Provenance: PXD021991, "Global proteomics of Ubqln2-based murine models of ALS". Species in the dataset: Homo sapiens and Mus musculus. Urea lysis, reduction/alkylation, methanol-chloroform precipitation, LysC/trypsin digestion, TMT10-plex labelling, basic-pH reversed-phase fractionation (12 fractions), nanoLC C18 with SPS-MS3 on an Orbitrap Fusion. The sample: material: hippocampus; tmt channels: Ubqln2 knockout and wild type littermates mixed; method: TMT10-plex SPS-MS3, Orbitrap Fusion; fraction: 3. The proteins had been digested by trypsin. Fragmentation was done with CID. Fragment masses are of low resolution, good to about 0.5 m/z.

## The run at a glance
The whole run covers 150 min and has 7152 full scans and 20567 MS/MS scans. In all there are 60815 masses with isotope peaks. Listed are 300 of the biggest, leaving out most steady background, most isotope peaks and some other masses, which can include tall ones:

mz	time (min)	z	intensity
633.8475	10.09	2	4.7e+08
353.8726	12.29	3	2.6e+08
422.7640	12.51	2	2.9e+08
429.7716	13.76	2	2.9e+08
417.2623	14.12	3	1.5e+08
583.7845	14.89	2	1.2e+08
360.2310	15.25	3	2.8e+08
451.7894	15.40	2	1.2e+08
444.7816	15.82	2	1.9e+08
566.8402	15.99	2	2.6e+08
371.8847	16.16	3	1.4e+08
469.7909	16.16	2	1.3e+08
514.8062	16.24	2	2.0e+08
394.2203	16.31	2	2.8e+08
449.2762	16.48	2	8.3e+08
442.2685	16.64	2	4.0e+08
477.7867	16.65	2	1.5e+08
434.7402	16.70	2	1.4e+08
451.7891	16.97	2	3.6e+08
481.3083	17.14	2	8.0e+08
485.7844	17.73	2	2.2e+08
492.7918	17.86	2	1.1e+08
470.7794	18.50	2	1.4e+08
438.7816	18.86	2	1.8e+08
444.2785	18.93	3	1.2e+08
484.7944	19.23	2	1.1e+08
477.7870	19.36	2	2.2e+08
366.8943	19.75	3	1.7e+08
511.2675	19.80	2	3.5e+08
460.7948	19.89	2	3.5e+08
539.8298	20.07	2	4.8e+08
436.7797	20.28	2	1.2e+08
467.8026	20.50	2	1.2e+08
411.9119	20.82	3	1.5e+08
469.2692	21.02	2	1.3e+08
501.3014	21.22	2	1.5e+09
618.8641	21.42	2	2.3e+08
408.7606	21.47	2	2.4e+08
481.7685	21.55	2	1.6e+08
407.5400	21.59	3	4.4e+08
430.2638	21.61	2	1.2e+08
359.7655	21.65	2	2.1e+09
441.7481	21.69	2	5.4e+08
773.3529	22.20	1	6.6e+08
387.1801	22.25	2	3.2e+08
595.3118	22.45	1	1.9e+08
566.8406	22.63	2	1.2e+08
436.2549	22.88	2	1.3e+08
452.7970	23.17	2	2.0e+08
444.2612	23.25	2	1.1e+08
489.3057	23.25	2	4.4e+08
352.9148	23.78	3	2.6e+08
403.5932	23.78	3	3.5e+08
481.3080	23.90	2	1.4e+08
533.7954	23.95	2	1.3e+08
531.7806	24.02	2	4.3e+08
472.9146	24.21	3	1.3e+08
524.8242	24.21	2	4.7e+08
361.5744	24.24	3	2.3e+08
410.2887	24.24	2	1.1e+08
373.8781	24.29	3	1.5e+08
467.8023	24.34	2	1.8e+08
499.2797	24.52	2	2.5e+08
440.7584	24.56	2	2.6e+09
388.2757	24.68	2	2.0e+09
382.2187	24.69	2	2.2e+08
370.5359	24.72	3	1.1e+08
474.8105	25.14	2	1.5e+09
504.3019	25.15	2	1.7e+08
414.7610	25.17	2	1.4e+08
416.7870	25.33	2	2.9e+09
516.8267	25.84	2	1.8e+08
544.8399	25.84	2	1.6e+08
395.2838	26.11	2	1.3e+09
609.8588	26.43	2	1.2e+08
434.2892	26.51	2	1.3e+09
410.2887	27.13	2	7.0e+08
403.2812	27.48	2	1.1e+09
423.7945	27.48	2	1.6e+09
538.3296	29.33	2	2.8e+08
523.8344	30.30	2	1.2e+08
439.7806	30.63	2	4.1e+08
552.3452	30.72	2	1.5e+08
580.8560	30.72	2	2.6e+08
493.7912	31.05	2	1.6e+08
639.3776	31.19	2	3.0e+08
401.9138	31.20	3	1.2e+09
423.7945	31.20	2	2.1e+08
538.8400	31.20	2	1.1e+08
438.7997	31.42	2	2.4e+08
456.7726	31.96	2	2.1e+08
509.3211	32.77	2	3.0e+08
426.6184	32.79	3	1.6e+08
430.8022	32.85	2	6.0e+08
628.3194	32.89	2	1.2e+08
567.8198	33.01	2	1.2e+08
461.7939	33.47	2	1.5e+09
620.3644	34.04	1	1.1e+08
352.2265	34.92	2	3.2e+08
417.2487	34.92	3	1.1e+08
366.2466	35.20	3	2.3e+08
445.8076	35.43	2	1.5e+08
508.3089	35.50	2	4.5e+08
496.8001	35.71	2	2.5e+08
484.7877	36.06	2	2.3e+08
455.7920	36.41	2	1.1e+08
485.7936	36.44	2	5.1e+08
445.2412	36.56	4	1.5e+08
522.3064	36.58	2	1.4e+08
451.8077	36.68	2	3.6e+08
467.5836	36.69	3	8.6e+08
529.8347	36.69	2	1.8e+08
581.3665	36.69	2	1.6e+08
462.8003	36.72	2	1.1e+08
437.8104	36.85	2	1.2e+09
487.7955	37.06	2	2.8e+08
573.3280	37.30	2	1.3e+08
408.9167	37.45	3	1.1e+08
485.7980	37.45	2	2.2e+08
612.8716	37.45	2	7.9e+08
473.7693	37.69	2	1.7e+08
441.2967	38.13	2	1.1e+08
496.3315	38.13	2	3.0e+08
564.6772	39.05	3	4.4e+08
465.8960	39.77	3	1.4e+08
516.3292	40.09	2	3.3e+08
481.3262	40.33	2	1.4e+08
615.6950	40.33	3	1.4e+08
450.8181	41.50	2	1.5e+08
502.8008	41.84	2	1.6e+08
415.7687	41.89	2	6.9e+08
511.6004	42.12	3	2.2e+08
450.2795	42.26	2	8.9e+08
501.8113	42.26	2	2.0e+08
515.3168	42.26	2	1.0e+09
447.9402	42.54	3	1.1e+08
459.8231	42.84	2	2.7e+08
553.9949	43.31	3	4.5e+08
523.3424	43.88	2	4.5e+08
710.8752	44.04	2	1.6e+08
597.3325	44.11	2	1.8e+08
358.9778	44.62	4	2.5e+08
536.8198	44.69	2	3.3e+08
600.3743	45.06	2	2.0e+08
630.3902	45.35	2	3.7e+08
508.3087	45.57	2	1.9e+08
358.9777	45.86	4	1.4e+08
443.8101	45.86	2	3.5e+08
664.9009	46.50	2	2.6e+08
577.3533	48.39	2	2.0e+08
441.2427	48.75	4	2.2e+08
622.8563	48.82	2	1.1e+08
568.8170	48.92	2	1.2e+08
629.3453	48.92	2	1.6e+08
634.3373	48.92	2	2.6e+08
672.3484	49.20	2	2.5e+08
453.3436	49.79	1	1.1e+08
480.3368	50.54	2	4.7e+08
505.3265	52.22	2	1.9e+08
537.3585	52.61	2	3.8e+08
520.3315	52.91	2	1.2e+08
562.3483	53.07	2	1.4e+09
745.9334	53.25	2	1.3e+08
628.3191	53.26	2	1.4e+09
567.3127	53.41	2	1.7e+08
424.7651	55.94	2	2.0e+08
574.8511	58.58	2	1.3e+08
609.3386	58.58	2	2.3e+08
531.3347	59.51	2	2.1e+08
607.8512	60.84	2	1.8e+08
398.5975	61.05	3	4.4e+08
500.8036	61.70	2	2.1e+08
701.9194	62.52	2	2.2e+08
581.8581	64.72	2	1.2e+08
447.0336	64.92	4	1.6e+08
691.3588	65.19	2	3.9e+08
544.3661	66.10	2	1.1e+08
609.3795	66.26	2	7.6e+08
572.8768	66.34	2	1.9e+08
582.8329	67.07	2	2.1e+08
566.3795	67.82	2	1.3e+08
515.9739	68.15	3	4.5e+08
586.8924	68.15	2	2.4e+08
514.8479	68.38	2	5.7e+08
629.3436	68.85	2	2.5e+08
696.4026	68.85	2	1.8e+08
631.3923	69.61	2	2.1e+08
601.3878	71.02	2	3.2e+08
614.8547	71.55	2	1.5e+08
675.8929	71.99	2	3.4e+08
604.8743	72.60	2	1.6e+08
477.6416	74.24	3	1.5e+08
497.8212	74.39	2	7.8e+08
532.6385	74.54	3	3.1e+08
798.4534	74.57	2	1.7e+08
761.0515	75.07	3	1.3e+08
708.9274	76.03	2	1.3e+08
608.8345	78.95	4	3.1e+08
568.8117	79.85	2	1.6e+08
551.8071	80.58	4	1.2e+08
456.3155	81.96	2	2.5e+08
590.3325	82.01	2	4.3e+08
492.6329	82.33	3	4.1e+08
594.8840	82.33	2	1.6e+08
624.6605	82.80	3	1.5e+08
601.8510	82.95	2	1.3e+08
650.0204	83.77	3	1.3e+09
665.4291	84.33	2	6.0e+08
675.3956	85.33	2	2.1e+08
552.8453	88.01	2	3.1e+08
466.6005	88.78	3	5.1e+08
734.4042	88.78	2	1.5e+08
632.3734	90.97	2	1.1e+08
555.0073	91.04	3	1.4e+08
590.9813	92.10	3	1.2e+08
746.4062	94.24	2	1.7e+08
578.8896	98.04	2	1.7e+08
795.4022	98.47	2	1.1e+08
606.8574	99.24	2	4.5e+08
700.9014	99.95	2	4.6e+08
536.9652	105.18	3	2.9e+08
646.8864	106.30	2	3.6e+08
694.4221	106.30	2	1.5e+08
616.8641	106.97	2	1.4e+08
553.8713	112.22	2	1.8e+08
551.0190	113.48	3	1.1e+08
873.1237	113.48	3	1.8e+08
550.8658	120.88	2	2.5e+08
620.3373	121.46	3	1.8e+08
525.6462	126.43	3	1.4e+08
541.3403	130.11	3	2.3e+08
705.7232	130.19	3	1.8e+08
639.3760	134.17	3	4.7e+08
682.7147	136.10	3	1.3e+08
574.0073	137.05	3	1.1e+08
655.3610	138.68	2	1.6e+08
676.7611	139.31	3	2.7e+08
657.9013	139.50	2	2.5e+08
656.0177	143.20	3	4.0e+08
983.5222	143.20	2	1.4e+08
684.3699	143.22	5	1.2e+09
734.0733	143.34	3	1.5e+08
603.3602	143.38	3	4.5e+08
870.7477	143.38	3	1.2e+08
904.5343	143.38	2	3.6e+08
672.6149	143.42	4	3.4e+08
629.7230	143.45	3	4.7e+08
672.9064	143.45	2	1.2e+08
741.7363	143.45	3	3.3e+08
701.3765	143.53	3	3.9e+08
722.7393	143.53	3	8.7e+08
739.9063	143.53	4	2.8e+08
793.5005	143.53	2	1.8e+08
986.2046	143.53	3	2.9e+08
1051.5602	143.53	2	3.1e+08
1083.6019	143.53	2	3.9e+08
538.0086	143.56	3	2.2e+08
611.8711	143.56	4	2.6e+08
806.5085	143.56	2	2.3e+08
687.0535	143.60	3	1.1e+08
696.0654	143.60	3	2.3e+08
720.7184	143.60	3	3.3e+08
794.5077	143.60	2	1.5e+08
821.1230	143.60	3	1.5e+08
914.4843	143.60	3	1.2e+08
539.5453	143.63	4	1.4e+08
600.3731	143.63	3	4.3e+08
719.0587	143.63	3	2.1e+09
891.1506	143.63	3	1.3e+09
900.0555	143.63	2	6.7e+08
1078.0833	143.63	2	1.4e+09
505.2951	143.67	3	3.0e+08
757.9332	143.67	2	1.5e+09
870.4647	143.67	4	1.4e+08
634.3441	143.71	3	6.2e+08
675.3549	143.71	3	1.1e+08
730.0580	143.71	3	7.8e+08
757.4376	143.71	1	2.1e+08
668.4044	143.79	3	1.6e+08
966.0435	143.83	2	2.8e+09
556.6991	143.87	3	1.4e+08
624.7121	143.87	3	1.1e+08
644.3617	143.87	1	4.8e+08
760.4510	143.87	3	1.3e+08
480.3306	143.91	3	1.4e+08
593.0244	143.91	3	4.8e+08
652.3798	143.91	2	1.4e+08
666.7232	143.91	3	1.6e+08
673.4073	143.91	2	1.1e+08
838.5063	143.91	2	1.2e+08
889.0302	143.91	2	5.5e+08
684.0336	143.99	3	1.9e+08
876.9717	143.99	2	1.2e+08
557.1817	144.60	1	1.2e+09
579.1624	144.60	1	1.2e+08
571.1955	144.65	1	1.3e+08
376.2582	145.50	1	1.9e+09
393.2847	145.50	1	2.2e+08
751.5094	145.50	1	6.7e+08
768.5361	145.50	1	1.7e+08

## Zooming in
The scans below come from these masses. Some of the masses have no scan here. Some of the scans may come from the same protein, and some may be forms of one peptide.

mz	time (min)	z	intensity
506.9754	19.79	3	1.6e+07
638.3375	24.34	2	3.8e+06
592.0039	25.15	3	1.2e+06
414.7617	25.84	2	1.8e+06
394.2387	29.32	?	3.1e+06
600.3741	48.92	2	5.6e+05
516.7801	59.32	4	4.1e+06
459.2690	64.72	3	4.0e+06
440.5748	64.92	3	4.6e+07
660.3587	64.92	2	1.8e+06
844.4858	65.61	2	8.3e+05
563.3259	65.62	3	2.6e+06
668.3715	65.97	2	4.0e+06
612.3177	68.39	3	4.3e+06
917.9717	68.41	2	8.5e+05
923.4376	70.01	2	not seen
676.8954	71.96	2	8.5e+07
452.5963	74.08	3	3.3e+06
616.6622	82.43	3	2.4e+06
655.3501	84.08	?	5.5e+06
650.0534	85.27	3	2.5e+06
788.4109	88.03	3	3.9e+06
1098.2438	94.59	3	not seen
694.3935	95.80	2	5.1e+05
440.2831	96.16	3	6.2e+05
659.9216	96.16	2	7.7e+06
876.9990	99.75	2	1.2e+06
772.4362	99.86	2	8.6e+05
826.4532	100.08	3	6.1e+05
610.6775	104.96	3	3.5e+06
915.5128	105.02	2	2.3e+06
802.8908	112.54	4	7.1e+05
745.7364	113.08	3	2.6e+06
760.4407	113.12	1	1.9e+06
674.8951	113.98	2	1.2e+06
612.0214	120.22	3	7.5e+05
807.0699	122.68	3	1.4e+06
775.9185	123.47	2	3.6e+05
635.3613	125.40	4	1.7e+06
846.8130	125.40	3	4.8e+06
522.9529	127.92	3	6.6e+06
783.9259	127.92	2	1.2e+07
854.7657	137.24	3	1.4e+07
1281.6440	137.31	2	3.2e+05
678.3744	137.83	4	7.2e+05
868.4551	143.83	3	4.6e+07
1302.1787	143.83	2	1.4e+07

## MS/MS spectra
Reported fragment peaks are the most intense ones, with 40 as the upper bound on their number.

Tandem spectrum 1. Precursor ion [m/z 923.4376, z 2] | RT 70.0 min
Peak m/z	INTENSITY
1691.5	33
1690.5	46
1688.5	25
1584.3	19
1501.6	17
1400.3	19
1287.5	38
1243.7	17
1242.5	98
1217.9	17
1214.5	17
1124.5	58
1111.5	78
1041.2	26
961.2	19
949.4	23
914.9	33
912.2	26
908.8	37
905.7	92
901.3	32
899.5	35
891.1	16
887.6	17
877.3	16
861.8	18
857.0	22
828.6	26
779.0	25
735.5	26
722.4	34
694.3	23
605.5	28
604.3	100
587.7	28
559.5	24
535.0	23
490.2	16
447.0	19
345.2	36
Rank 1: [TMT6plex]-DTLYSC[Carbamidomethyl]AAMPSSASR
Reliability: high
From: Dedicator of cytokinesis protein 11 (Dock11, A2AF47)
Peak labels:
mz,ion
604.3,y_6
1242.5,b_9
1111.5,b_8
1124.5,y_11
1287.5,y_12
345.2,b_1
722.4,b_4
914.9,precursor-H2O 2+
735.5,y_7
559.5,b_3
694.3,a_4
1501.6,y_14
1243.7,b_9 M+1
490.2,y_5-NH3

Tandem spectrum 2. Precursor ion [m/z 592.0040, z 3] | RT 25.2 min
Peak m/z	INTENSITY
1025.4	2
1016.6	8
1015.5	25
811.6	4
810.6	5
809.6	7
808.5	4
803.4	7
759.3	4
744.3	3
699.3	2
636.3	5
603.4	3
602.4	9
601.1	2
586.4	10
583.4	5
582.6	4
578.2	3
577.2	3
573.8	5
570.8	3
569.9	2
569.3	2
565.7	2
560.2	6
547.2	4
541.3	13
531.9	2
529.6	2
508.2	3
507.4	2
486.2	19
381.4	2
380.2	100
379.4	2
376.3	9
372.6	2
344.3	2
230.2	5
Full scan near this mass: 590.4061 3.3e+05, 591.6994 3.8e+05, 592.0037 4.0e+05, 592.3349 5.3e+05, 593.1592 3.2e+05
Rank 1: [TMT6plex]-K[TMT6plex]GDPDSNPEK[TMT6plex]
Reliability: high
From: DnaJ homolog subfamily C member 12 (Dnajc12, Q9R022)
Peak labels:
mz,ion
380.2,b_3 2+
1015.5,y_7
486.2,b_5 2+
602.4,y_3
376.3,y_1
1016.6,y_7 M+1
803.4,y_5
759.3,b_3
603.4,y_3 M+1
508.2,y_7 2+

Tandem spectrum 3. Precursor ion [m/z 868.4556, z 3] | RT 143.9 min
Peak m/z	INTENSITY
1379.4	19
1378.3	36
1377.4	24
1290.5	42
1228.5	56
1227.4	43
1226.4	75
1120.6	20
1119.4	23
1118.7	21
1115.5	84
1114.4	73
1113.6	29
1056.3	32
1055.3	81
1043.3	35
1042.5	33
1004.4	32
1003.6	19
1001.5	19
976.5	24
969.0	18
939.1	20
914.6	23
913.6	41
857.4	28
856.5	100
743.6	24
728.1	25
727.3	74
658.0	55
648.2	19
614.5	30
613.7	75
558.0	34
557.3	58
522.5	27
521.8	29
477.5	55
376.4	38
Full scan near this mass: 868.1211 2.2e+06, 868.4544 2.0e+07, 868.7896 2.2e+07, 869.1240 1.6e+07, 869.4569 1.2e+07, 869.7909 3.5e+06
Rank 1: [TMT6plex]-VTEQLIEAISN[Deamidated]GDFESYTK[TMT6plex]
Reliability: high
From: Calcium/calmodulin-dependent protein kinase type II subunit alpha (Camk2a, P11798)
Peak labels:
mz,ion
856.5,y_5
1055.3,b_17-H2O 2+
613.7,b_9 2+
727.3,y_4
1114.4,b_18 2+
477.5,y_2
1290.5,y_9
913.6,b_6
376.4,y_1
1042.5,b_7
1113.6,b_8
521.8,b_7 2+
857.4,y_5 M+1
728.1,y_4 M+1
743.6,b_12 2+
1377.4,y_10
914.6,b_6 M+1
1118.7,y_7
939.1,b_15 2+
648.2,b_10-H2O 2+
1003.6,y_6

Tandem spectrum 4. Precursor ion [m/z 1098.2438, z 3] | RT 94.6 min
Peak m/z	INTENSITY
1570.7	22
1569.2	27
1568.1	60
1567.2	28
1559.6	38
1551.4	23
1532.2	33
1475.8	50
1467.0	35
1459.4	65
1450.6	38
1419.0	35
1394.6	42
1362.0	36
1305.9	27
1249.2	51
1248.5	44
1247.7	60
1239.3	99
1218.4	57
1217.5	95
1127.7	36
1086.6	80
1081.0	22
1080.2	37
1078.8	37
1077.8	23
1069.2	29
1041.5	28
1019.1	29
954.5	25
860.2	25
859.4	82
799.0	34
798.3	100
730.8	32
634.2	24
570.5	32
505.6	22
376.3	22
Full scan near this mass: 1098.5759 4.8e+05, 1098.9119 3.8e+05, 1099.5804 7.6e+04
Rank 1: [TMT6plex]-IINLDNESQTTSSSNNEK[TMT6plex]PEQEK[TMT6plex]
Reliability: high
From: WD repeat-containing protein 48 (Wdr48, Q8BH57)
Peak labels:
mz,ion
798.3,b_5
1217.5,b_18 2+
859.4,y_5
1459.4,b_22 2+
1475.8,y_22 2+
1248.5,y_18 2+
1394.6,b_21 2+
1362.0,y_20 2+
1419.0,y_21 2+
1019.1,y_14 2+
1041.5,b_7
1305.9,y_19 2+
860.2,y_5 M+1
376.3,y_1

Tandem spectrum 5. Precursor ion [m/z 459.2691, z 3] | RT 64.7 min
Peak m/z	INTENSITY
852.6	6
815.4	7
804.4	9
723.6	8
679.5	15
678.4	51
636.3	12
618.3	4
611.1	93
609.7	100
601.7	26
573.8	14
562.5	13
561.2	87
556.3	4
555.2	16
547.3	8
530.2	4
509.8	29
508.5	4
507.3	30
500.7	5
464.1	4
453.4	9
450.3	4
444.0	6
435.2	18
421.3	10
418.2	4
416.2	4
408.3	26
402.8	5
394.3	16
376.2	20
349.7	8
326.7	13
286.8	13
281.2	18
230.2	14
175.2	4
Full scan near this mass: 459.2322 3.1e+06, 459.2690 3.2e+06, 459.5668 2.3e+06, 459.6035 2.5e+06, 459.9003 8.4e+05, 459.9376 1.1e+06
Rank 1: [TMT6plex]-WRPAEMK[TMT6plex]
Reliability: high
From: Ubiquitin carboxyl-terminal hydrolase 47 (Usp47, Q8BY87)
Peak labels:
mz,ion
507.3,y_2
376.2,y_1
435.2,b_5 2+
555.2,b_2-NH3
286.8,b_2 2+
636.3,y_3
453.4,precursor-H2O 3+
804.4,y_5
402.8,y_5 2+
500.7,b_6 2+
556.3,b_2-NH3 M+1
618.3,y_3-H2O
508.5,y_2 M+1
416.2,b_1

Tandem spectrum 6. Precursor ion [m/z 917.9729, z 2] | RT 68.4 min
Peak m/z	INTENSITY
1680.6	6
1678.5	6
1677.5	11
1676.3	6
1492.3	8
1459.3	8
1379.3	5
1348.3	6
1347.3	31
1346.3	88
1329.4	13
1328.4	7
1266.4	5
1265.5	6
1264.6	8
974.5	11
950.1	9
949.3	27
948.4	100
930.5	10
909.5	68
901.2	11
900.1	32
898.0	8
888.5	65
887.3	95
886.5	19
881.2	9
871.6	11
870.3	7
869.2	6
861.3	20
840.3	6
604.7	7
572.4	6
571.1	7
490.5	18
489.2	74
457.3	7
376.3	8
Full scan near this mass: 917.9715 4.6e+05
Rank 1: [TMT6plex]-LNNGGSDSPC[Carbamidomethyl]DLK[TMT6plex]
Reliability: high
From: Rab11 family-interacting protein 2 (Rab11fip2, G3XA57)
Peak labels:
mz,ion
948.4,y_6
887.3,b_7
1346.3,b_11
489.2,y_2
888.5,b_7 M+1
1347.3,b_11 M+1
949.3,y_6 M+1
861.3,y_5
1329.4,b_11-NH3
974.5,b_8
930.5,y_6-H2O
1492.3,y_12
1264.6,y_10
1459.3,b_12
376.3,y_1
457.3,b_2
571.1,b_3
1328.4,b_11-H2O
870.3,b_7-NH3
869.2,b_7-H2O
1265.5,y_10 M+1

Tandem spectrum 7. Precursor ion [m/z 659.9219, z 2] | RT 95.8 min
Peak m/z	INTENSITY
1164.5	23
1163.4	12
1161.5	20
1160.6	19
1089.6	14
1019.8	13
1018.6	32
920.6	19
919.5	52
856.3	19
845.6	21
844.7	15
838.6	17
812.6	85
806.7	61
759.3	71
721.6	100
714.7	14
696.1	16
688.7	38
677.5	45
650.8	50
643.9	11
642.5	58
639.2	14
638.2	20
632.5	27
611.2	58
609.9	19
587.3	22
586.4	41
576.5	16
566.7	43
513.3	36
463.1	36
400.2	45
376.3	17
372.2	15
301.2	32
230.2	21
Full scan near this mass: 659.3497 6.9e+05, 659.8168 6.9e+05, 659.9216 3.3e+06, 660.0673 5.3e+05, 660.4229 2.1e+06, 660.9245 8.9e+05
Rank 1: [TMT6plex]-AVIETLSK[TMT6plex]
Reliability: high
From: Membrane associated guanylate kinase-like protein (Mpp3, Q6XE40)
Peak labels:
mz,ion
642.5,b_4
919.5,y_6
650.8,precursor-H2O 2+
677.5,y_4
400.2,b_2
513.3,b_3
463.1,y_2
301.2,b_1
1018.6,y_7
920.6,y_6 M+1
376.3,y_1
576.5,y_3
372.2,a_2
1019.8,y_7 M+1

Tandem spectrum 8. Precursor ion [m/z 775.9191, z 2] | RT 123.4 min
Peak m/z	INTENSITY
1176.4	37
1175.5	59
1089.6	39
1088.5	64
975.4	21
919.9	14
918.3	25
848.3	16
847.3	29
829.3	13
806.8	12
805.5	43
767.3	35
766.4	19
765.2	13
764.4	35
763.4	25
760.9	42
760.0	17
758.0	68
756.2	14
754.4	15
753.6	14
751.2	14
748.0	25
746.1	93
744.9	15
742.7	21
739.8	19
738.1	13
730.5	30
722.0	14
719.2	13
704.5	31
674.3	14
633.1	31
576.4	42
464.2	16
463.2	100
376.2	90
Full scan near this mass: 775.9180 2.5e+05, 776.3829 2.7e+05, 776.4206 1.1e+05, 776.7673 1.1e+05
Rank 1: [Acetyl]-MDSSAVITQISK[TMT6plex]
Reliability: high
From: Carboxy-terminal domain RNA polymerase II polypeptide A small phosphatase 1 (Ctdsp1, P58466)
Peak labels:
mz,ion
463.2,y_2 or b_4
746.1,b_7
376.2,y_1
1088.5,y_8 or b_10
1175.5,b_11 or y_9
805.5,y_5
576.4,y_3
704.5,y_4
633.1,b_6
847.3,b_8
918.3,y_6
975.4,b_9
848.3,b_8 M+1
829.3,b_8-H2O

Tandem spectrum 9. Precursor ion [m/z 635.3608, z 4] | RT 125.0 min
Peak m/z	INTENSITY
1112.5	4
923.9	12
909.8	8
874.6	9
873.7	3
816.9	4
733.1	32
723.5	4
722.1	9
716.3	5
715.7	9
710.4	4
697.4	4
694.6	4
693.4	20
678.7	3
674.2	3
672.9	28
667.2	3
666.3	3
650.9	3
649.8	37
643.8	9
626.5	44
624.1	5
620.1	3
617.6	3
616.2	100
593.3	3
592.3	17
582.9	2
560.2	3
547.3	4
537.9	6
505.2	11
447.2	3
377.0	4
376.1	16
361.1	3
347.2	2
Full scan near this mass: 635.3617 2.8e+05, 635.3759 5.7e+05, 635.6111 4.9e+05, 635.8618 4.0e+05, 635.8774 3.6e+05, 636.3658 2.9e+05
Rank 1: [TMT6plex]-K[TMT6plex]LGESC[Carbamidomethyl]IFAPANVTSEK[TMT6plex]
Reliability: high
From: 3-hydroxyacyl-CoA dehydrogenase type-2 (Hsd17b10, O08756)
Peak labels:
mz,ion
733.1,b_9 2+
693.4,y_4
592.3,y_3
376.1,y_1
923.9,b_13 2+
505.2,y_2
537.9,y_8 2+
697.4,b_8 2+
694.6,y_4 M+1
377.0,y_1 M+1
816.9,b_11 2+
593.3,y_3 M+1
347.2,y_4 2+

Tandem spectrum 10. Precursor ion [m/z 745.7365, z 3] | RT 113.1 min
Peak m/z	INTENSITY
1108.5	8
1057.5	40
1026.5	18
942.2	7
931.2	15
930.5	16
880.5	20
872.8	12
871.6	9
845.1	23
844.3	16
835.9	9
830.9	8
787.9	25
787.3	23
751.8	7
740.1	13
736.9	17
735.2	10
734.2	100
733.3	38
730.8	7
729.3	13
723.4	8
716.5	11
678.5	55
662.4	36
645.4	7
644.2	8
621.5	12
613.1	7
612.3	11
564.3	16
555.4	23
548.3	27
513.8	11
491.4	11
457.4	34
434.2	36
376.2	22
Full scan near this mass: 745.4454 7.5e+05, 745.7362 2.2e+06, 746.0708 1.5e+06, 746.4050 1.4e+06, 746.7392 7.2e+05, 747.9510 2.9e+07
Rank 1: [TMT6plex]-FQHSLAITNNFANGDK[TMT6plex]
Reliability: high
From: Dedicator of cytokinesis protein 10 (Dock10, Q8BZN6)
Peak labels:
mz,ion
678.5,b_10 2+
733.3,y_5
662.4,y_4
457.4,b_6 2+
548.3,y_3
787.9,b_12 2+
376.2,y_1
880.5,y_6
1026.5,b_7
564.3,b_8 2+
930.5,b_15 2+ or y_15 2+
844.3,b_13 2+
729.3,b_4
621.5,b_9 2+
872.8,b_14 2+
513.8,b_7 2+
491.4,y_2
612.3,b_9-H2O 2+
835.9,b_13-NH3 2+ or b_13-H2O 2+
1108.5,y_8
644.2,y_4-H2O
751.8,b_11 2+

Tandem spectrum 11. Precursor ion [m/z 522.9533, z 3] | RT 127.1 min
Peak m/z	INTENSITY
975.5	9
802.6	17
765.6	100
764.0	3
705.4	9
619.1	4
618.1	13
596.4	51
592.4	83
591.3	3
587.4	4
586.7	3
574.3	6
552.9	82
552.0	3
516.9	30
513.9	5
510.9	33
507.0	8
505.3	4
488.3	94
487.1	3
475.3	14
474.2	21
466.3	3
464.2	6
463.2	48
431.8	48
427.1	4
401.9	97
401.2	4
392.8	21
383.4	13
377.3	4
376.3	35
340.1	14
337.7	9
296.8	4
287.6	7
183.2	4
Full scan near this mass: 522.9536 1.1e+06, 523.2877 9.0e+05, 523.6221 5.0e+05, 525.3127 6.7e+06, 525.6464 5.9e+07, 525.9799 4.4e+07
Rank 1: [TMT6plex]-MPC[Carbamidomethyl]FPIESK[TMT6plex]
Reliability: high
From: Microtubule-associated protein 2 (Map2, P20357)
Peak labels:
mz,ion
765.6,b_4
401.9,y_5 2+
488.3,b_6 2+
592.4,y_3
552.9,b_7 2+
596.4,b_8 2+
463.2,y_2
431.8,b_5 2+
376.3,y_1
516.9,precursor-H2O 3+
392.8,y_5-H2O 2+
802.6,y_5
618.1,b_3
383.4,b_4 2+
705.4,y_4
975.5,b_6
574.3,y_3-H2O
464.2,y_2 M+1
296.8,y_3 2+
587.4,b_8-H2O 2+
377.3,y_1 M+1
619.1,b_3 M+1
466.3,y_6-H2O 2+

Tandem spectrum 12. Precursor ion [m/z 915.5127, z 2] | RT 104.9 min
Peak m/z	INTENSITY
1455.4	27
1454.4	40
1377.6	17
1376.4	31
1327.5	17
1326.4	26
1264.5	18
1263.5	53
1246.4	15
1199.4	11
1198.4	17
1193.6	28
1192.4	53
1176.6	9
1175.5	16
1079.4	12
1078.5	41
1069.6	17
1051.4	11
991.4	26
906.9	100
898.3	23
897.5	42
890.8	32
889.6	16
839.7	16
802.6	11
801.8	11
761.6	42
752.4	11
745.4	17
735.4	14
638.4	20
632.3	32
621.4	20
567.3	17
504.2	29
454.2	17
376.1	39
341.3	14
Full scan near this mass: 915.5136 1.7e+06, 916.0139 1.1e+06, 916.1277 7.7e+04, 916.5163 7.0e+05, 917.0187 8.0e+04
Rank 1: NLLLLANSTEEQQK[TMT6plex]
Reliability: high
From: Rho-associated protein kinase 2 (Rock2, P70336)
Peak labels:
mz,ion
1263.5,y_9
1192.4,y_8
761.6,y_4
1078.5,y_7
1454.4,b_13
376.1,y_1
632.3,y_3
1376.4,y_10
504.2,y_2
1455.4,b_13 M+1
1326.4,b_12
991.4,y_6
621.4,b_6-NH3
638.4,b_6
1264.5,y_9 M+1
745.4,y_11 2+
1377.6,y_10 M+1
1069.6,b_10
454.2,b_4
1198.4,b_11
567.3,b_5
1327.5,b_12 M+1
1175.5,y_8-NH3
341.3,b_3
735.4,b_7-NH3
1079.4,y_7 M+1
752.4,b_7
1199.4,b_11 M+1
1051.4,b_10-H2O
801.8,y_12 2+
1176.6,y_8-NH3 M+1

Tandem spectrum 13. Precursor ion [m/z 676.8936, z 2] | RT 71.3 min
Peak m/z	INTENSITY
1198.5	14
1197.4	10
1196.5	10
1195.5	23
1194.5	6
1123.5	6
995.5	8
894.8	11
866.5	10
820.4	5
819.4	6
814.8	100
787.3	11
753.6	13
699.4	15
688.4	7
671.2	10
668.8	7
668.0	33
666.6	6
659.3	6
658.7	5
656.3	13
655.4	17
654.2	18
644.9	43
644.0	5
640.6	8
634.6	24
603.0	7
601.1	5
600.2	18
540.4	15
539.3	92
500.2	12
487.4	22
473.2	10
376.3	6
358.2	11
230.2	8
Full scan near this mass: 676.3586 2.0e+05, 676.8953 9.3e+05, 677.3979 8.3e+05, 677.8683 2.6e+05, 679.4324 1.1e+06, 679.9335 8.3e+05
Rank 1: [TMT6plex]-QELVDYK[TMT6plex]
Reliability: high
From: Golgin subfamily A member 5 (Golga5, Q9QYE6)
Peak labels:
mz,ion
539.3,y_2
668.0,precursor-H2O 2+
487.4,b_2
600.2,b_3
654.2,y_3
540.4,y_2 M+1
699.4,b_4
753.6,y_4
358.2,b_1
866.5,y_5
995.5,y_6
376.3,y_1
601.1,b_3 M+1

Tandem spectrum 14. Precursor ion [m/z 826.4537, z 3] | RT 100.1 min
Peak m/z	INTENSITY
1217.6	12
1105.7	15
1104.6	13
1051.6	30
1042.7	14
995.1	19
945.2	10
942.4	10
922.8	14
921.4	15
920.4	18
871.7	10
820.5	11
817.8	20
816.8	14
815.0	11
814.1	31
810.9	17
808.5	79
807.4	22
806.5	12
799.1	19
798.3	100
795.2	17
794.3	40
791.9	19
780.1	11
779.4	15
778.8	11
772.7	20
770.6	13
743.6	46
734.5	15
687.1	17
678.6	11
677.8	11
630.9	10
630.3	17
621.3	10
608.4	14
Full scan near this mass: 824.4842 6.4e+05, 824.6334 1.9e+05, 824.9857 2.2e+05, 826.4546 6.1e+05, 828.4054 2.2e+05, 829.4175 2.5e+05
Rank 1: [TMT6plex]-GPPPSSPGDHTLLANSTELK[TMT6plex] picked at isotope +1
Reliability: low
From: Calmin (Clmn, Q8C5W0), if the peptide is right
Peak labels:
mz,ion
743.6,b_13 2+
814.1,y_13 2+
920.4,y_6
687.1,b_12 2+
630.3,b_11 2+
734.5,b_13-H2O 2+ or b_6-H2O
1104.6,y_8
1217.6,y_9
806.5,y_5
778.8,b_14 2+

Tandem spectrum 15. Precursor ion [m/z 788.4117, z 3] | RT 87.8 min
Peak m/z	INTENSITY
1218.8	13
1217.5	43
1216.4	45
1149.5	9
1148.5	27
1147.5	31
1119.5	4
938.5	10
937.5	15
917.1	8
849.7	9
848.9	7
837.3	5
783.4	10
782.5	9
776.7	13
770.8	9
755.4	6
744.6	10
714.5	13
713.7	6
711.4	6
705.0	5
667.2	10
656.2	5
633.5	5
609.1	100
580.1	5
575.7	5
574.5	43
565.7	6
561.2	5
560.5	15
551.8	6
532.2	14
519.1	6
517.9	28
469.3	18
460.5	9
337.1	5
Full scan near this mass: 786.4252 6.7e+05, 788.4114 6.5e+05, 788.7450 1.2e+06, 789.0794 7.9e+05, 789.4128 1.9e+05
Rank 1: [TMT6plex]-STGGPPGPGPLPGPQGLSSSSGSR
Reliability: fairly high
From: Arf-GAP with GTPase, ANK repeat and PH domain-containing protein 2 (Agap2, Q3UHD9)
Peak labels:
mz,ion
609.1,y_13 2+
1216.4,y_13
574.5,b_11 2+
1147.5,b_11
517.9,b_10 2+
1148.5,b_11 M+1
469.3,b_9 2+
937.5,b_9
560.5,y_12 2+
532.2,b_4
667.2,y_7
938.5,b_9 M+1
783.4,b_7
848.9,b_17 2+
713.7,y_15 2+
705.0,y_15-H2O 2+
580.1,y_6
656.2,y_14-H2O 2+
837.3,y_9
1119.5,y_12

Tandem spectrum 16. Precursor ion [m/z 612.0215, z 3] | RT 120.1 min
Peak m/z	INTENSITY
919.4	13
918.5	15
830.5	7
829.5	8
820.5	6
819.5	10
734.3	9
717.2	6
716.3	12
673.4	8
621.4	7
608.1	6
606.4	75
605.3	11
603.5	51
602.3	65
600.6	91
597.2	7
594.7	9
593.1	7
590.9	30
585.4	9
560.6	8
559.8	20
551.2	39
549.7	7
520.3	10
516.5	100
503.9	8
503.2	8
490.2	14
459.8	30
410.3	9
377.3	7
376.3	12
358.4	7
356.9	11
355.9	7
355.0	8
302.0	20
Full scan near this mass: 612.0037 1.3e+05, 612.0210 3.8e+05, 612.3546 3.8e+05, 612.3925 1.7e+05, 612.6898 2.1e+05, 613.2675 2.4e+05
Rank 1: [TMT6plex]-IGNAYAVLSNPEK[TMT6plex]
Reliability: high
From: DnaJ homolog subfamily B member 14 (Dnajb14, Q149L6)
Peak labels:
mz,ion
516.5,b_8 2+
602.3,y_3
459.8,b_7 2+
302.0,y_3 2+
559.8,b_9 2+
918.5,b_7
716.3,y_4
376.3,y_1
819.5,b_6
585.4,b_4
410.3,b_6 2+
717.2,y_4 M+1
820.5,b_6 M+1

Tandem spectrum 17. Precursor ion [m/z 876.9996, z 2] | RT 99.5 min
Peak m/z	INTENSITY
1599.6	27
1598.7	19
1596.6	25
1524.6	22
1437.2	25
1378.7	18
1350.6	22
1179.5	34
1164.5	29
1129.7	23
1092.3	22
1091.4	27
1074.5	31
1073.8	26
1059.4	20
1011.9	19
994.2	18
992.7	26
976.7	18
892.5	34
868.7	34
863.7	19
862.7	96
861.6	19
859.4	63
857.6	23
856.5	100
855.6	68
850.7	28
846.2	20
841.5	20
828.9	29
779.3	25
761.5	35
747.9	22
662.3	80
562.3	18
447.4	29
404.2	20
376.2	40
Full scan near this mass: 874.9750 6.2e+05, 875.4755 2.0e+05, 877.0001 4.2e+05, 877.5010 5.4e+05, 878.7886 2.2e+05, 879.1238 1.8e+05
Rank 1: [TMT6plex]-SSWSTLTVSQAK[TMT6plex]
Reliability: high
From: Disks large-associated protein 2 (Dlgap2, Q8BJ42)
Peak labels:
mz,ion
862.7,y_6
662.3,y_4
376.2,y_1 or a_2
761.5,y_5
447.4,y_2
1091.4,b_8
992.7,b_7
1073.8,b_8-H2O
1092.3,b_8 M+1
404.2,b_2
863.7,y_6 M+1
562.3,a_3

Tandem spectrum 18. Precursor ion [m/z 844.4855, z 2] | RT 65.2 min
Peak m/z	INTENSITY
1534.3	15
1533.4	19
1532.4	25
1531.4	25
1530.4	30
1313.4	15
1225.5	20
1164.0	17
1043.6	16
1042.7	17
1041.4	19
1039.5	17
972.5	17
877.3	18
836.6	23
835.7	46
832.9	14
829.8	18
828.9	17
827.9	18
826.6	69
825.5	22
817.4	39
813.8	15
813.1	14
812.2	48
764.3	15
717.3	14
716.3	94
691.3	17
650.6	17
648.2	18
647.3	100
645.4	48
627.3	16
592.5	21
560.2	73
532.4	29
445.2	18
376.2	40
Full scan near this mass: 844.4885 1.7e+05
Rank 1: [TMT6plex]-QSSLAEPVSPSK[TMT6plex]
Reliability: high
From: A-kinase anchor protein 10, mitochondrial (Akap10, O88845)
Peak labels:
mz,ion
647.3,y_4
716.3,b_5
560.2,y_3
645.4,b_4
835.7,precursor-H2O 2+
376.2,y_1
532.4,b_3
1225.5,b_10
1041.4,b_8
445.2,b_2
648.2,y_4 M+1
972.5,y_7
627.3,b_4-H2O
717.3,b_5 M+1

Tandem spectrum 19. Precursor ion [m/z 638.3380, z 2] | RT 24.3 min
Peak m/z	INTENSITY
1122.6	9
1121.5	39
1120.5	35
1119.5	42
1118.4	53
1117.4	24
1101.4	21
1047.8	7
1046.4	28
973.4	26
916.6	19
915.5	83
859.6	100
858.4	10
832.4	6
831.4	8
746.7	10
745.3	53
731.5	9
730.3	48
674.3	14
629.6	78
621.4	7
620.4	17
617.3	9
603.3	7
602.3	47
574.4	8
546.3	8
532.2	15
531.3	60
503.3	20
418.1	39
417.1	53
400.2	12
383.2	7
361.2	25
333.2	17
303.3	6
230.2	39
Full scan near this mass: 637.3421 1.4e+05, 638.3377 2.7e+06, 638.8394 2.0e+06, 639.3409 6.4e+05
Rank 1: [TMT6plex]-MGIAQENQR
Reliability: high
From: Sterile alpha motif domain-containing protein 12 (Samd12, Q0VE29)
Peak labels:
mz,ion
859.6,b_6
915.5,y_8
629.6,precursor-H2O 2+
531.3,b_3
417.1,y_3
745.3,y_6
730.3,b_5
602.3,b_4
973.4,b_7
361.2,b_1
1101.4,b_8
503.3,a_3
916.6,y_8 M+1
333.2,a_1
532.2,b_3 M+1
674.3,y_5
400.2,b_2-H2O or y_3-NH3
858.4,y_7
546.3,y_4
831.4,a_6
603.3,b_4 M+1
303.3,y_2

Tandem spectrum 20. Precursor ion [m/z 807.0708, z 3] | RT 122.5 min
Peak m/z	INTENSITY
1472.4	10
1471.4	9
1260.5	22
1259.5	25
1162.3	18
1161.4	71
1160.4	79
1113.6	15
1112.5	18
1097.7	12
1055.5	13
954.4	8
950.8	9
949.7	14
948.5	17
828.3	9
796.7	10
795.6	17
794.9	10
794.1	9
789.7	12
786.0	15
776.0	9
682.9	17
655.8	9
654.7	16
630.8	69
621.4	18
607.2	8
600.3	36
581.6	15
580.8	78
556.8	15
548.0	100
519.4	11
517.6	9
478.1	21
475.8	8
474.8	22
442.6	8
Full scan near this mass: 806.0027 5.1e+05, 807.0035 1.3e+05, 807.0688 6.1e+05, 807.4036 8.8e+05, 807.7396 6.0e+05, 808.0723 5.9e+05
Rank 1: [TMT6plex]-GSLIPEGATGFPDPGSTSENTR
Reliability: fairly high
From: Dedicator of cytokinesis protein 11 (Dock11, A2AF47)
Peak labels:
mz,ion
1160.4,y_11
580.8,y_11 2+
1161.4,y_11 M+1
630.8,b_11 2+
600.3,b_4
1259.5,b_11
474.8,y_9 2+
1260.5,b_11 M+1
621.4,b_11-H2O 2+
1112.5,b_10
682.9,y_13 2+
654.7,y_12 2+
1113.6,b_10 M+1
556.8,b_10 2+
1055.5,b_9
776.0,b_14-H2O 2+
954.4,b_8

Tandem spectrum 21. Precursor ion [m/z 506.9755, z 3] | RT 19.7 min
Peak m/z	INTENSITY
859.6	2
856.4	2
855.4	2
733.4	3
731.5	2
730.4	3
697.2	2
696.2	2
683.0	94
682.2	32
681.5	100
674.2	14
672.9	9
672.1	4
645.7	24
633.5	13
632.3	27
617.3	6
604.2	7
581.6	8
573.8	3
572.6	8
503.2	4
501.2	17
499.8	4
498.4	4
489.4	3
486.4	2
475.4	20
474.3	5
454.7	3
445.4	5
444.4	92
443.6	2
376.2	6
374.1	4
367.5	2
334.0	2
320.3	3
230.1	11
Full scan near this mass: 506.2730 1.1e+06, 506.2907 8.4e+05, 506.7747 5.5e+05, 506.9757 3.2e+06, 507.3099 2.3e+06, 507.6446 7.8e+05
Rank 1: [TMT6plex]-GSEEPGK[TMT6plex]K[TMT6plex]
Reliability: medium
From: Arf-GAP with GTPase, ANK repeat and PH domain-containing protein 2 (Agap2, Q3UHD9), if the peptide is right
Peak labels:
mz,ion
444.4,y_4 2+
632.3,b_4
475.4,a_3
501.2,precursor-H2O 3+
633.5,b_4 M+1
572.6,b_7 2+
376.2,y_1
503.2,b_3
374.1,b_2
733.4,y_2

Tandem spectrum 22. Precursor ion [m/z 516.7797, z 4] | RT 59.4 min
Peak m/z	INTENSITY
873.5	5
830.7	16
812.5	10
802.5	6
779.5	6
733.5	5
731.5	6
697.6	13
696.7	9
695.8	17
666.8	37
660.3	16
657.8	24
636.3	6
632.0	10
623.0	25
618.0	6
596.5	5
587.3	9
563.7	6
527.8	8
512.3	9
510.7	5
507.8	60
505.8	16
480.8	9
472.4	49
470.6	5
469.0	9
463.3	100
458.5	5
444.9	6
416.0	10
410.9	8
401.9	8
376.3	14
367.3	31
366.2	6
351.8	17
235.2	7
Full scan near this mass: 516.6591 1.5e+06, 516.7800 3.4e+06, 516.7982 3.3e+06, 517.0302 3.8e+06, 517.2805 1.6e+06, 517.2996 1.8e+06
Rank 1: [TMT6plex]-SLTEAAAHPHSPEMK[TMT6plex]
Reliability: high
From: Microtubule-associated protein 2 (Map2, P20357)
Peak labels:
mz,ion
666.8,b_11 2+
367.3,y_4 2+
623.0,b_10 2+ or y_9-H2O 2+
660.3,b_4
505.8,b_8 2+
376.3,y_1
632.0,y_9 2+
469.0,y_11 3+
587.3,y_8-H2O 2+
527.8,y_7 2+
410.9,y_5 2+
779.5,b_13 2+
731.5,b_5
636.3,y_3
873.5,b_7
596.5,y_8 2+
733.5,y_4

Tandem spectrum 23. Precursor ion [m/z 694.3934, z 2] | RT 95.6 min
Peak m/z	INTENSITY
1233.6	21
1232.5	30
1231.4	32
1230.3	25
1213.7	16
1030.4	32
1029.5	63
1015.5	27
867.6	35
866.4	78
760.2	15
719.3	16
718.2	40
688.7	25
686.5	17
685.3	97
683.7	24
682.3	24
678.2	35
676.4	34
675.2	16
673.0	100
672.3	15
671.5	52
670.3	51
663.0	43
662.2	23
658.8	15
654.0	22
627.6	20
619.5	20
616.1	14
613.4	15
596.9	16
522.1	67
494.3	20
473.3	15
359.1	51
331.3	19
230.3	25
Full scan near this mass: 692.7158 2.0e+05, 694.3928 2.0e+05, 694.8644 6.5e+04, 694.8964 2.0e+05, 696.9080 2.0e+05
Rank 1: [TMT6plex]-EYPVPSLPTR
Reliability: high
From: Hematopoietic lineage cell-specific protein (Hcls1, P49710)
Peak labels:
mz,ion
685.3,precursor-H2O 2+
866.4,y_8
522.1,b_2
1029.5,y_9
670.3,y_6
359.1,b_1
718.2,b_4
867.6,y_8 M+1
1030.4,y_9 M+1
1015.5,b_7
494.3,a_2
331.3,a_1
719.3,b_4 M+1
1213.7,b_9

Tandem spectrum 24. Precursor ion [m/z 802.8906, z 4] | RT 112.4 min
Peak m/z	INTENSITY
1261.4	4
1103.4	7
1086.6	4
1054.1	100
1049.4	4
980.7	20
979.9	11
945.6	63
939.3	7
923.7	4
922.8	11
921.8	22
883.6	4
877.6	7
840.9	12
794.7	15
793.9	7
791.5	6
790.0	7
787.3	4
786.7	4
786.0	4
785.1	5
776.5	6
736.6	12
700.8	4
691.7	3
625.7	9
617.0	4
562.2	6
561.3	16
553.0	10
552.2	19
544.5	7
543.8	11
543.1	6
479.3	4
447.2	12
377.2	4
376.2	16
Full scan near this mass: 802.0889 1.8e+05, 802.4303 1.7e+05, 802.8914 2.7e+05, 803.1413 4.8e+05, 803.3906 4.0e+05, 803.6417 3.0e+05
Rank 1: [TMT6plex]-MGQAGSTISNSHAQPFDFPDDSQNAK[TMT6plex]
Reliability: fairly high
From: Gap junction alpha-1 protein (Gja1, P23242)
Peak labels:
mz,ion
552.2,y_8 2+
376.2,y_1
561.3,y_3
447.2,y_2
736.6,b_13 2+
979.9,b_17 2+
625.7,y_9 2+
1103.4,y_8
562.2,y_3 M+1
791.5,b_14-H2O 2+
776.5,y_5
700.8,b_12 2+
377.2,y_1 M+1

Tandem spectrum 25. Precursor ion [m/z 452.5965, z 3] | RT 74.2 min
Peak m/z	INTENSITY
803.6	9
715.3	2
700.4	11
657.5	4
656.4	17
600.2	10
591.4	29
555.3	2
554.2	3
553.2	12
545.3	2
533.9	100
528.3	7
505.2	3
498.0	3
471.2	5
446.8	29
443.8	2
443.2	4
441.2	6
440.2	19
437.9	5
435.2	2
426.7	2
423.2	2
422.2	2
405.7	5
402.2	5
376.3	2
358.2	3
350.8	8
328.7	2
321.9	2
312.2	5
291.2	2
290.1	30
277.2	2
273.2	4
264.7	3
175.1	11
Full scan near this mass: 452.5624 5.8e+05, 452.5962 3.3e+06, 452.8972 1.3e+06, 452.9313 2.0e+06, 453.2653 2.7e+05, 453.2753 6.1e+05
Rank 1: [TMT6plex]-QLGQFLQHR
Reliability: high
From: AP-2 complex subunit alpha-1 (Ap2a1, P17426) (or a close relative)
Peak labels:
mz,ion
591.4,b_8 2+
446.8,precursor-H2O 3+
440.2,y_3
656.4,b_4
553.2,y_4
175.1,y_1
700.4,y_5
350.8,y_5 2+
528.3,b_3
441.2,y_3 M+1
471.2,b_2
312.2,y_2
402.2,b_5 2+
657.5,b_4 M+1
358.2,b_1
554.2,y_4 M+1
277.2,y_4 2+
422.2,y_3-H2O

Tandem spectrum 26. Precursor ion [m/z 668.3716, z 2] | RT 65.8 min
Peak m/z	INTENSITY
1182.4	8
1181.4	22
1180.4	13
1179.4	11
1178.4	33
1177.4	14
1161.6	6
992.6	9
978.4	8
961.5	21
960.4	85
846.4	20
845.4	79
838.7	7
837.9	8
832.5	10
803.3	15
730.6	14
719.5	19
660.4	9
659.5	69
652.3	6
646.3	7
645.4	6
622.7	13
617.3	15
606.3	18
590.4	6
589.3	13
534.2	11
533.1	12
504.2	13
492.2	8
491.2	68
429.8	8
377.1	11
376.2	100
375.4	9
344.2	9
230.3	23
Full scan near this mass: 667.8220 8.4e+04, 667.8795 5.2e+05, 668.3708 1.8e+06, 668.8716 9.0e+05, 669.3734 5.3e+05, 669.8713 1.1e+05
Rank 1: [TMT6plex]-NC[Carbamidomethyl]ILDDK[TMT6plex]
Reliability: high
From: Intermembrane lipid transfer protein VPS13A (Vps13a, Q5H8C4)
Peak labels:
mz,ion
376.2,y_1
960.4,b_6
845.4,b_5
659.5,precursor-H2O 2+
491.2,y_2
961.5,b_6 M+1
846.4,b_5 M+1
719.5,y_4
606.3,y_3
617.3,b_3
589.3,a_3 or y_3-NH3
504.2,b_2
377.1,y_1 M+1
832.5,y_5
344.2,b_1
992.6,y_6
492.2,y_2 M+1

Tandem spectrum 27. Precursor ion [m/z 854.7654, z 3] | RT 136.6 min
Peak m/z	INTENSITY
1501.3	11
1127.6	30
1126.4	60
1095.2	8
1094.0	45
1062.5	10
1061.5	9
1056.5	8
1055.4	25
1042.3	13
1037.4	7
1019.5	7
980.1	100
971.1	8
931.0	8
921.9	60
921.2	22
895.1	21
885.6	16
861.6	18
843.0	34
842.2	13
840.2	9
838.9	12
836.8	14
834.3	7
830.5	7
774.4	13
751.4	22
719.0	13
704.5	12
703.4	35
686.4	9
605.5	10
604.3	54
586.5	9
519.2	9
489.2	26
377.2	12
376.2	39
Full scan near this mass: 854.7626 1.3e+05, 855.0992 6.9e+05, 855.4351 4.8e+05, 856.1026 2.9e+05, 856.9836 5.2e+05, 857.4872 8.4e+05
Rank 1: [TMT6plex]-GSVC[Carbamidomethyl]DGSYAPDYSLSAVDLK[TMT6plex]
Reliability: high
From: Dual specificity calcium/calmodulin-dependent 3',5'-cyclic nucleotide phosphodiesterase 1A (Pde1a, Q61481)
Peak labels:
mz,ion
980.1,b_17 2+
921.9,b_16-H2O 2+
1126.4,b_9
604.3,y_3
1094.0,b_19 2+
376.2,y_1
703.4,y_4
1127.6,b_9 M+1
489.2,y_2
1055.4,b_8
751.4,b_12 2+
895.1,b_15 2+
861.6,y_6
719.0,y_11 2+
774.4,y_5
377.2,y_1 M+1
704.5,y_4 M+1
605.5,y_3 M+1
686.4,y_4-NH3
1061.5,y_8
1056.5,b_8 M+1
971.1,b_17-H2O 2+

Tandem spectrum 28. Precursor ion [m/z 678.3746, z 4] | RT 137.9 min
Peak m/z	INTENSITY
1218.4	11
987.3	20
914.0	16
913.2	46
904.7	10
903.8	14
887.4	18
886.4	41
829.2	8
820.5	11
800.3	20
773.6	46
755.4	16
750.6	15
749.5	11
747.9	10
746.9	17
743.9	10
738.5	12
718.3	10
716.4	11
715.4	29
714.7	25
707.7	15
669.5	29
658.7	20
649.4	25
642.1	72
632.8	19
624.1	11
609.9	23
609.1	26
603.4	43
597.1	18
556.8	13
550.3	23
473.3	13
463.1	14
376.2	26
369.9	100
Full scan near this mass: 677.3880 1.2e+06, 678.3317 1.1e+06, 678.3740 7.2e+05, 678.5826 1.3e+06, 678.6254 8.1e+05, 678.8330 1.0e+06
Rank 1: [TMT6plex]-QSTEPSIVM[Oxidation]PSIGLSAEPPAPK[TMT6plex]
Reliability: low
From: Microtubule-associated protein 2 (Map2, P20357), if the peptide is right
Peak labels:
mz,ion
369.9,y_5 2+
376.2,y_1
987.3,b_17 2+
746.9,y_13 2+
755.4,b_5-NH3
473.3,y_2
738.5,y_5
820.5,y_14 2+
749.5,b_12-H2O 2+

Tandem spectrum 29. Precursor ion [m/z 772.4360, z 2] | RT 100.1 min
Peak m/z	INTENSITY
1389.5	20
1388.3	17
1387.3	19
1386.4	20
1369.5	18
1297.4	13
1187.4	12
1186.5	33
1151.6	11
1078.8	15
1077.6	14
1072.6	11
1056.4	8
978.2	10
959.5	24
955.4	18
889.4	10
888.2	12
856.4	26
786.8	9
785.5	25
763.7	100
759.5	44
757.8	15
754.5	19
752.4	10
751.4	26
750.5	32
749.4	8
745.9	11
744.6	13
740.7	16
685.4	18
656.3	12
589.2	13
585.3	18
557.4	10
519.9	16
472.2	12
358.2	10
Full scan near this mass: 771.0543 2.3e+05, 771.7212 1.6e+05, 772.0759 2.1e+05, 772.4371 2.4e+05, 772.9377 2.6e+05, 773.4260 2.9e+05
Rank 1: [TMT6plex]-QNLAEAVTLAER
Reliability: high
From: Golgin subfamily A member 5 (Golga5, Q9QYE6)
Peak labels:
mz,ion
763.7,precursor-H2O 2+
759.5,y_7
1186.5,y_11
856.4,b_6
785.5,b_5
959.5,y_9
585.3,b_3
1369.5,b_11
955.4,b_7
589.2,y_5
656.3,b_4
888.2,y_8
472.2,b_2
1187.4,y_11 M+1
1151.6,b_9-H2O
1072.6,y_10
358.2,b_1
557.4,a_3
1056.4,b_8

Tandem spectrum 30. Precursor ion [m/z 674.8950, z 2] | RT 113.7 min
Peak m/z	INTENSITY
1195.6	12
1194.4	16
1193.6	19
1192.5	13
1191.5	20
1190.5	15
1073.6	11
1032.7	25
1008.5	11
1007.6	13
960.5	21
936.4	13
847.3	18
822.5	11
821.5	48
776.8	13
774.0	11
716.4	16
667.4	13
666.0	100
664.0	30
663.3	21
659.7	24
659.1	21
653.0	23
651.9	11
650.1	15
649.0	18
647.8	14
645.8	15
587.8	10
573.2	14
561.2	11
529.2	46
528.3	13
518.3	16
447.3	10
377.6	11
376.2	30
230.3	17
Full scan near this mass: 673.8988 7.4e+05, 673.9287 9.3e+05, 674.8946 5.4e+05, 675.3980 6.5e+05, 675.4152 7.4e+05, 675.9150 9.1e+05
Rank 1: [TMT6plex]-SMSQLAILTR
Reliability: high
From: Ubiquitin carboxyl-terminal hydrolase 47 (Usp47, Q8BY87)
Peak labels:
mz,ion
666.0,precursor-H2O 2+
1032.7,y_9
663.3,b_4
960.5,b_7
847.3,b_6
573.2,y_5
1073.6,b_8

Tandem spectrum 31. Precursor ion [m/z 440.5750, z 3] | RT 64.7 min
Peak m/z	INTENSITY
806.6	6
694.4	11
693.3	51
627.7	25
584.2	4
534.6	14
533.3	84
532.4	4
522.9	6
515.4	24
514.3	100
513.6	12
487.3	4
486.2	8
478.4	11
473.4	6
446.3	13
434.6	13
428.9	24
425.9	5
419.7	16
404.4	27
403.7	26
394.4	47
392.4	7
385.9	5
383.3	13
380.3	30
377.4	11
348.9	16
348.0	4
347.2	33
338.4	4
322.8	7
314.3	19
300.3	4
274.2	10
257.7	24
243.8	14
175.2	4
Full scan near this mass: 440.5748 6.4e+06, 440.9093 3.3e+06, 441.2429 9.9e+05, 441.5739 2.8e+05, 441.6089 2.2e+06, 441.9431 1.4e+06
Rank 1: [TMT6plex]-FHLC[Carbamidomethyl]SVATR
Reliability: high
From: AP-2 complex subunit alpha-1 (Ap2a1, P17426)
Peak labels:
mz,ion
514.3,b_2
533.3,y_5
693.3,y_6
394.4,b_4 2+
347.2,y_3
403.7,y_7 2+
428.9,b_5-H2O 2+
257.7,b_2 2+
515.4,b_2 M+1
314.3,b_3 2+
434.6,precursor-H2O 3+
446.3,y_4
694.4,y_6 M+1
377.4,b_1
478.4,b_6-H2O 2+
486.2,a_2
522.9,b_7 2+
806.6,y_7
175.2,y_1
338.4,y_6-H2O 2+

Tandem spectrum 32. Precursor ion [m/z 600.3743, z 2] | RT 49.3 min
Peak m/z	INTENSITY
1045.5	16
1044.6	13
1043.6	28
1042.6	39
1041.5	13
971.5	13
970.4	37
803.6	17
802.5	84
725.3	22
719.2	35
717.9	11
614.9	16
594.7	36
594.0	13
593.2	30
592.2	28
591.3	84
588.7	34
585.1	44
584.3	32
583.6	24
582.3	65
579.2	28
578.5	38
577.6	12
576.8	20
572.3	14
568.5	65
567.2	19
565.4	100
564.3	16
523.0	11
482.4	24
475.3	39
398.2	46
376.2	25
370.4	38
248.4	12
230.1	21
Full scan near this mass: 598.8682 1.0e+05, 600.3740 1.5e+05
Rank 1: none found

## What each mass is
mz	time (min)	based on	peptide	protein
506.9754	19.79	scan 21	[TMT6plex]-GSEEPGK[TMT6plex]K[TMT6plex] (uncertain)	Agap2, if the peptide is right
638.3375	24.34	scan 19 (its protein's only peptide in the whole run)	[TMT6plex]-MGIAQENQR	Samd12 (rests on one peptide)
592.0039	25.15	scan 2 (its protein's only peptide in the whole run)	[TMT6plex]-K[TMT6plex]GDPDSNPEK[TMT6plex]	Dnajc12 (rests on one peptide)
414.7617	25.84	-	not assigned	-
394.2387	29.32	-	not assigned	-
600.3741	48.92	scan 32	not assigned	-
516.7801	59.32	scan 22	[TMT6plex]-SLTEAAAHPHSPEMK[TMT6plex]	Map2
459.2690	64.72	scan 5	[TMT6plex]-WRPAEMK[TMT6plex]	Usp47
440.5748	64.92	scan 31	[TMT6plex]-FHLC[Carbamidomethyl]SVATR	Ap2a1
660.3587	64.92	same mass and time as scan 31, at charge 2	[TMT6plex]-FHLC[Carbamidomethyl]SVATR	Ap2a1
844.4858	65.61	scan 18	[TMT6plex]-QSSLAEPVSPSK[TMT6plex]	Akap10
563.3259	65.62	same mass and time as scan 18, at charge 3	[TMT6plex]-QSSLAEPVSPSK[TMT6plex]	Akap10
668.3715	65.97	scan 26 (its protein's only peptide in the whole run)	[TMT6plex]-NC[Carbamidomethyl]ILDDK[TMT6plex]	Vps13a (rests on one peptide)
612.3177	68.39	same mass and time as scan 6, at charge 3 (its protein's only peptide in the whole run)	[TMT6plex]-LNNGGSDSPC[Carbamidomethyl]DLK[TMT6plex]	Rab11fip2 (rests on one peptide)
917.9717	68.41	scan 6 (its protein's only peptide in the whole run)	[TMT6plex]-LNNGGSDSPC[Carbamidomethyl]DLK[TMT6plex]	Rab11fip2 (rests on one peptide)
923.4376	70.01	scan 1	[TMT6plex]-DTLYSC[Carbamidomethyl]AAMPSSASR	Dock11
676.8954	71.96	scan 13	[TMT6plex]-QELVDYK[TMT6plex]	Golga5
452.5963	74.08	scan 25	[TMT6plex]-QLGQFLQHR	Ap2a1 (or a close relative)
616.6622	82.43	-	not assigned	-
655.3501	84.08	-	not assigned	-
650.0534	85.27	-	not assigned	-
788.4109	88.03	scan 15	[TMT6plex]-STGGPPGPGPLPGPQGLSSSSGSR	Agap2
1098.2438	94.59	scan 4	[TMT6plex]-IINLDNESQTTSSSNNEK[TMT6plex]PEQEK[TMT6plex]	Wdr48
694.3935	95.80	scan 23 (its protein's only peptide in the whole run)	[TMT6plex]-EYPVPSLPTR	Hcls1 (rests on one peptide)
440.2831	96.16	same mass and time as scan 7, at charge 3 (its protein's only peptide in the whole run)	[TMT6plex]-AVIETLSK[TMT6plex]	Mpp3 (rests on one peptide)
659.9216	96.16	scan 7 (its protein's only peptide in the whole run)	[TMT6plex]-AVIETLSK[TMT6plex]	Mpp3 (rests on one peptide)
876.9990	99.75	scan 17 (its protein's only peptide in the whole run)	[TMT6plex]-SSWSTLTVSQAK[TMT6plex]	Dlgap2 (rests on one peptide)
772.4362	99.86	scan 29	[TMT6plex]-QNLAEAVTLAER	Golga5
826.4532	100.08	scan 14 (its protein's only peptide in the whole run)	[TMT6plex]-GPPPSSPGDHTLLANSTELK[TMT6plex] picked at isotope +1 (uncertain)	Clmn, if the peptide is right (rests on one peptide)
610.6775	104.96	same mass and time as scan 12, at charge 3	NLLLLANSTEEQQK[TMT6plex]	Rock2
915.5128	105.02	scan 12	NLLLLANSTEEQQK[TMT6plex]	Rock2
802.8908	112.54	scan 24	[TMT6plex]-MGQAGSTISNSHAQPFDFPDDSQNAK[TMT6plex]	Gja1
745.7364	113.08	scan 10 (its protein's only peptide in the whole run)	[TMT6plex]-FQHSLAITNNFANGDK[TMT6plex]	Dock10 (rests on one peptide)
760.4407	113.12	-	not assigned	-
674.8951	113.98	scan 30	[TMT6plex]-SMSQLAILTR	Usp47
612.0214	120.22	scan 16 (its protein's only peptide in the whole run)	[TMT6plex]-IGNAYAVLSNPEK[TMT6plex]	Dnajb14 (rests on one peptide)
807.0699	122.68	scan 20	[TMT6plex]-GSLIPEGATGFPDPGSTSENTR	Dock11
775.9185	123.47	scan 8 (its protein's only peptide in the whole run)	[Acetyl]-MDSSAVITQISK[TMT6plex]	Ctdsp1 (rests on one peptide)
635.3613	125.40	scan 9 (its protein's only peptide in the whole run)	[TMT6plex]-K[TMT6plex]LGESC[Carbamidomethyl]IFAPANVTSEK[TMT6plex]	Hsd17b10 (rests on one peptide)
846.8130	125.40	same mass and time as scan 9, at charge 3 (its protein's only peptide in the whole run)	[TMT6plex]-K[TMT6plex]LGESC[Carbamidomethyl]IFAPANVTSEK[TMT6plex]	Hsd17b10 (rests on one peptide)
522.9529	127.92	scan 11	[TMT6plex]-MPC[Carbamidomethyl]FPIESK[TMT6plex]	Map2
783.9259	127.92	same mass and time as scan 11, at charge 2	[TMT6plex]-MPC[Carbamidomethyl]FPIESK[TMT6plex]	Map2
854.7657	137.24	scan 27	[TMT6plex]-GSVC[Carbamidomethyl]DGSYAPDYSLSAVDLK[TMT6plex]	Pde1a
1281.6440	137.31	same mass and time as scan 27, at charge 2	[TMT6plex]-GSVC[Carbamidomethyl]DGSYAPDYSLSAVDLK[TMT6plex]	Pde1a
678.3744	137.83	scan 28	[TMT6plex]-QSTEPSIVM[Oxidation]PSIGLSAEPPAPK[TMT6plex] (uncertain)	Map2, if the peptide is right
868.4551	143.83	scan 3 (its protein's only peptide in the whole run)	[TMT6plex]-VTEQLIEAISN[Deamidated]GDFESYTK[TMT6plex]	Camk2a (rests on one peptide)
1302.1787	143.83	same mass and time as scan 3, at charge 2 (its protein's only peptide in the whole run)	[TMT6plex]-VTEQLIEAISN[Deamidated]GDFESYTK[TMT6plex]	Camk2a (rests on one peptide)

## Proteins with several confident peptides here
- Scans 1 and 20: 2 peptides of Dedicator of cytokinesis protein 11 (Dock11, A2AF47). These scans cover residues 1185-1199 and 1239-1260 of its 2073 residues.
- Scans 5 and 30: 2 peptides of Ubiquitin carboxyl-terminal hydrolase 47 (Usp47, Q8BY87). These scans cover residues 1222-1231 and 1233-1239 of its 1376 residues.
- Scans 11 and 22: 2 peptides of Microtubule-associated protein 2 (Map2, P20357). These scans cover residues 18-32 and 757-765 of its 1828 residues. Scan 28 may belong here too.
- Scans 13 and 29: 2 peptides of Golgin subfamily A member 5 (Golga5, Q9QYE6). These scans cover residues 385-396 and 424-430 of its 729 residues.
- Scans 25 and 31: 2 peptides of AP-2 complex subunit alpha-1 (Ap2a1, P17426). These scans cover residues 333-341 and 530-538 of its 977 residues. 1 of the peptides could also come from a close relative.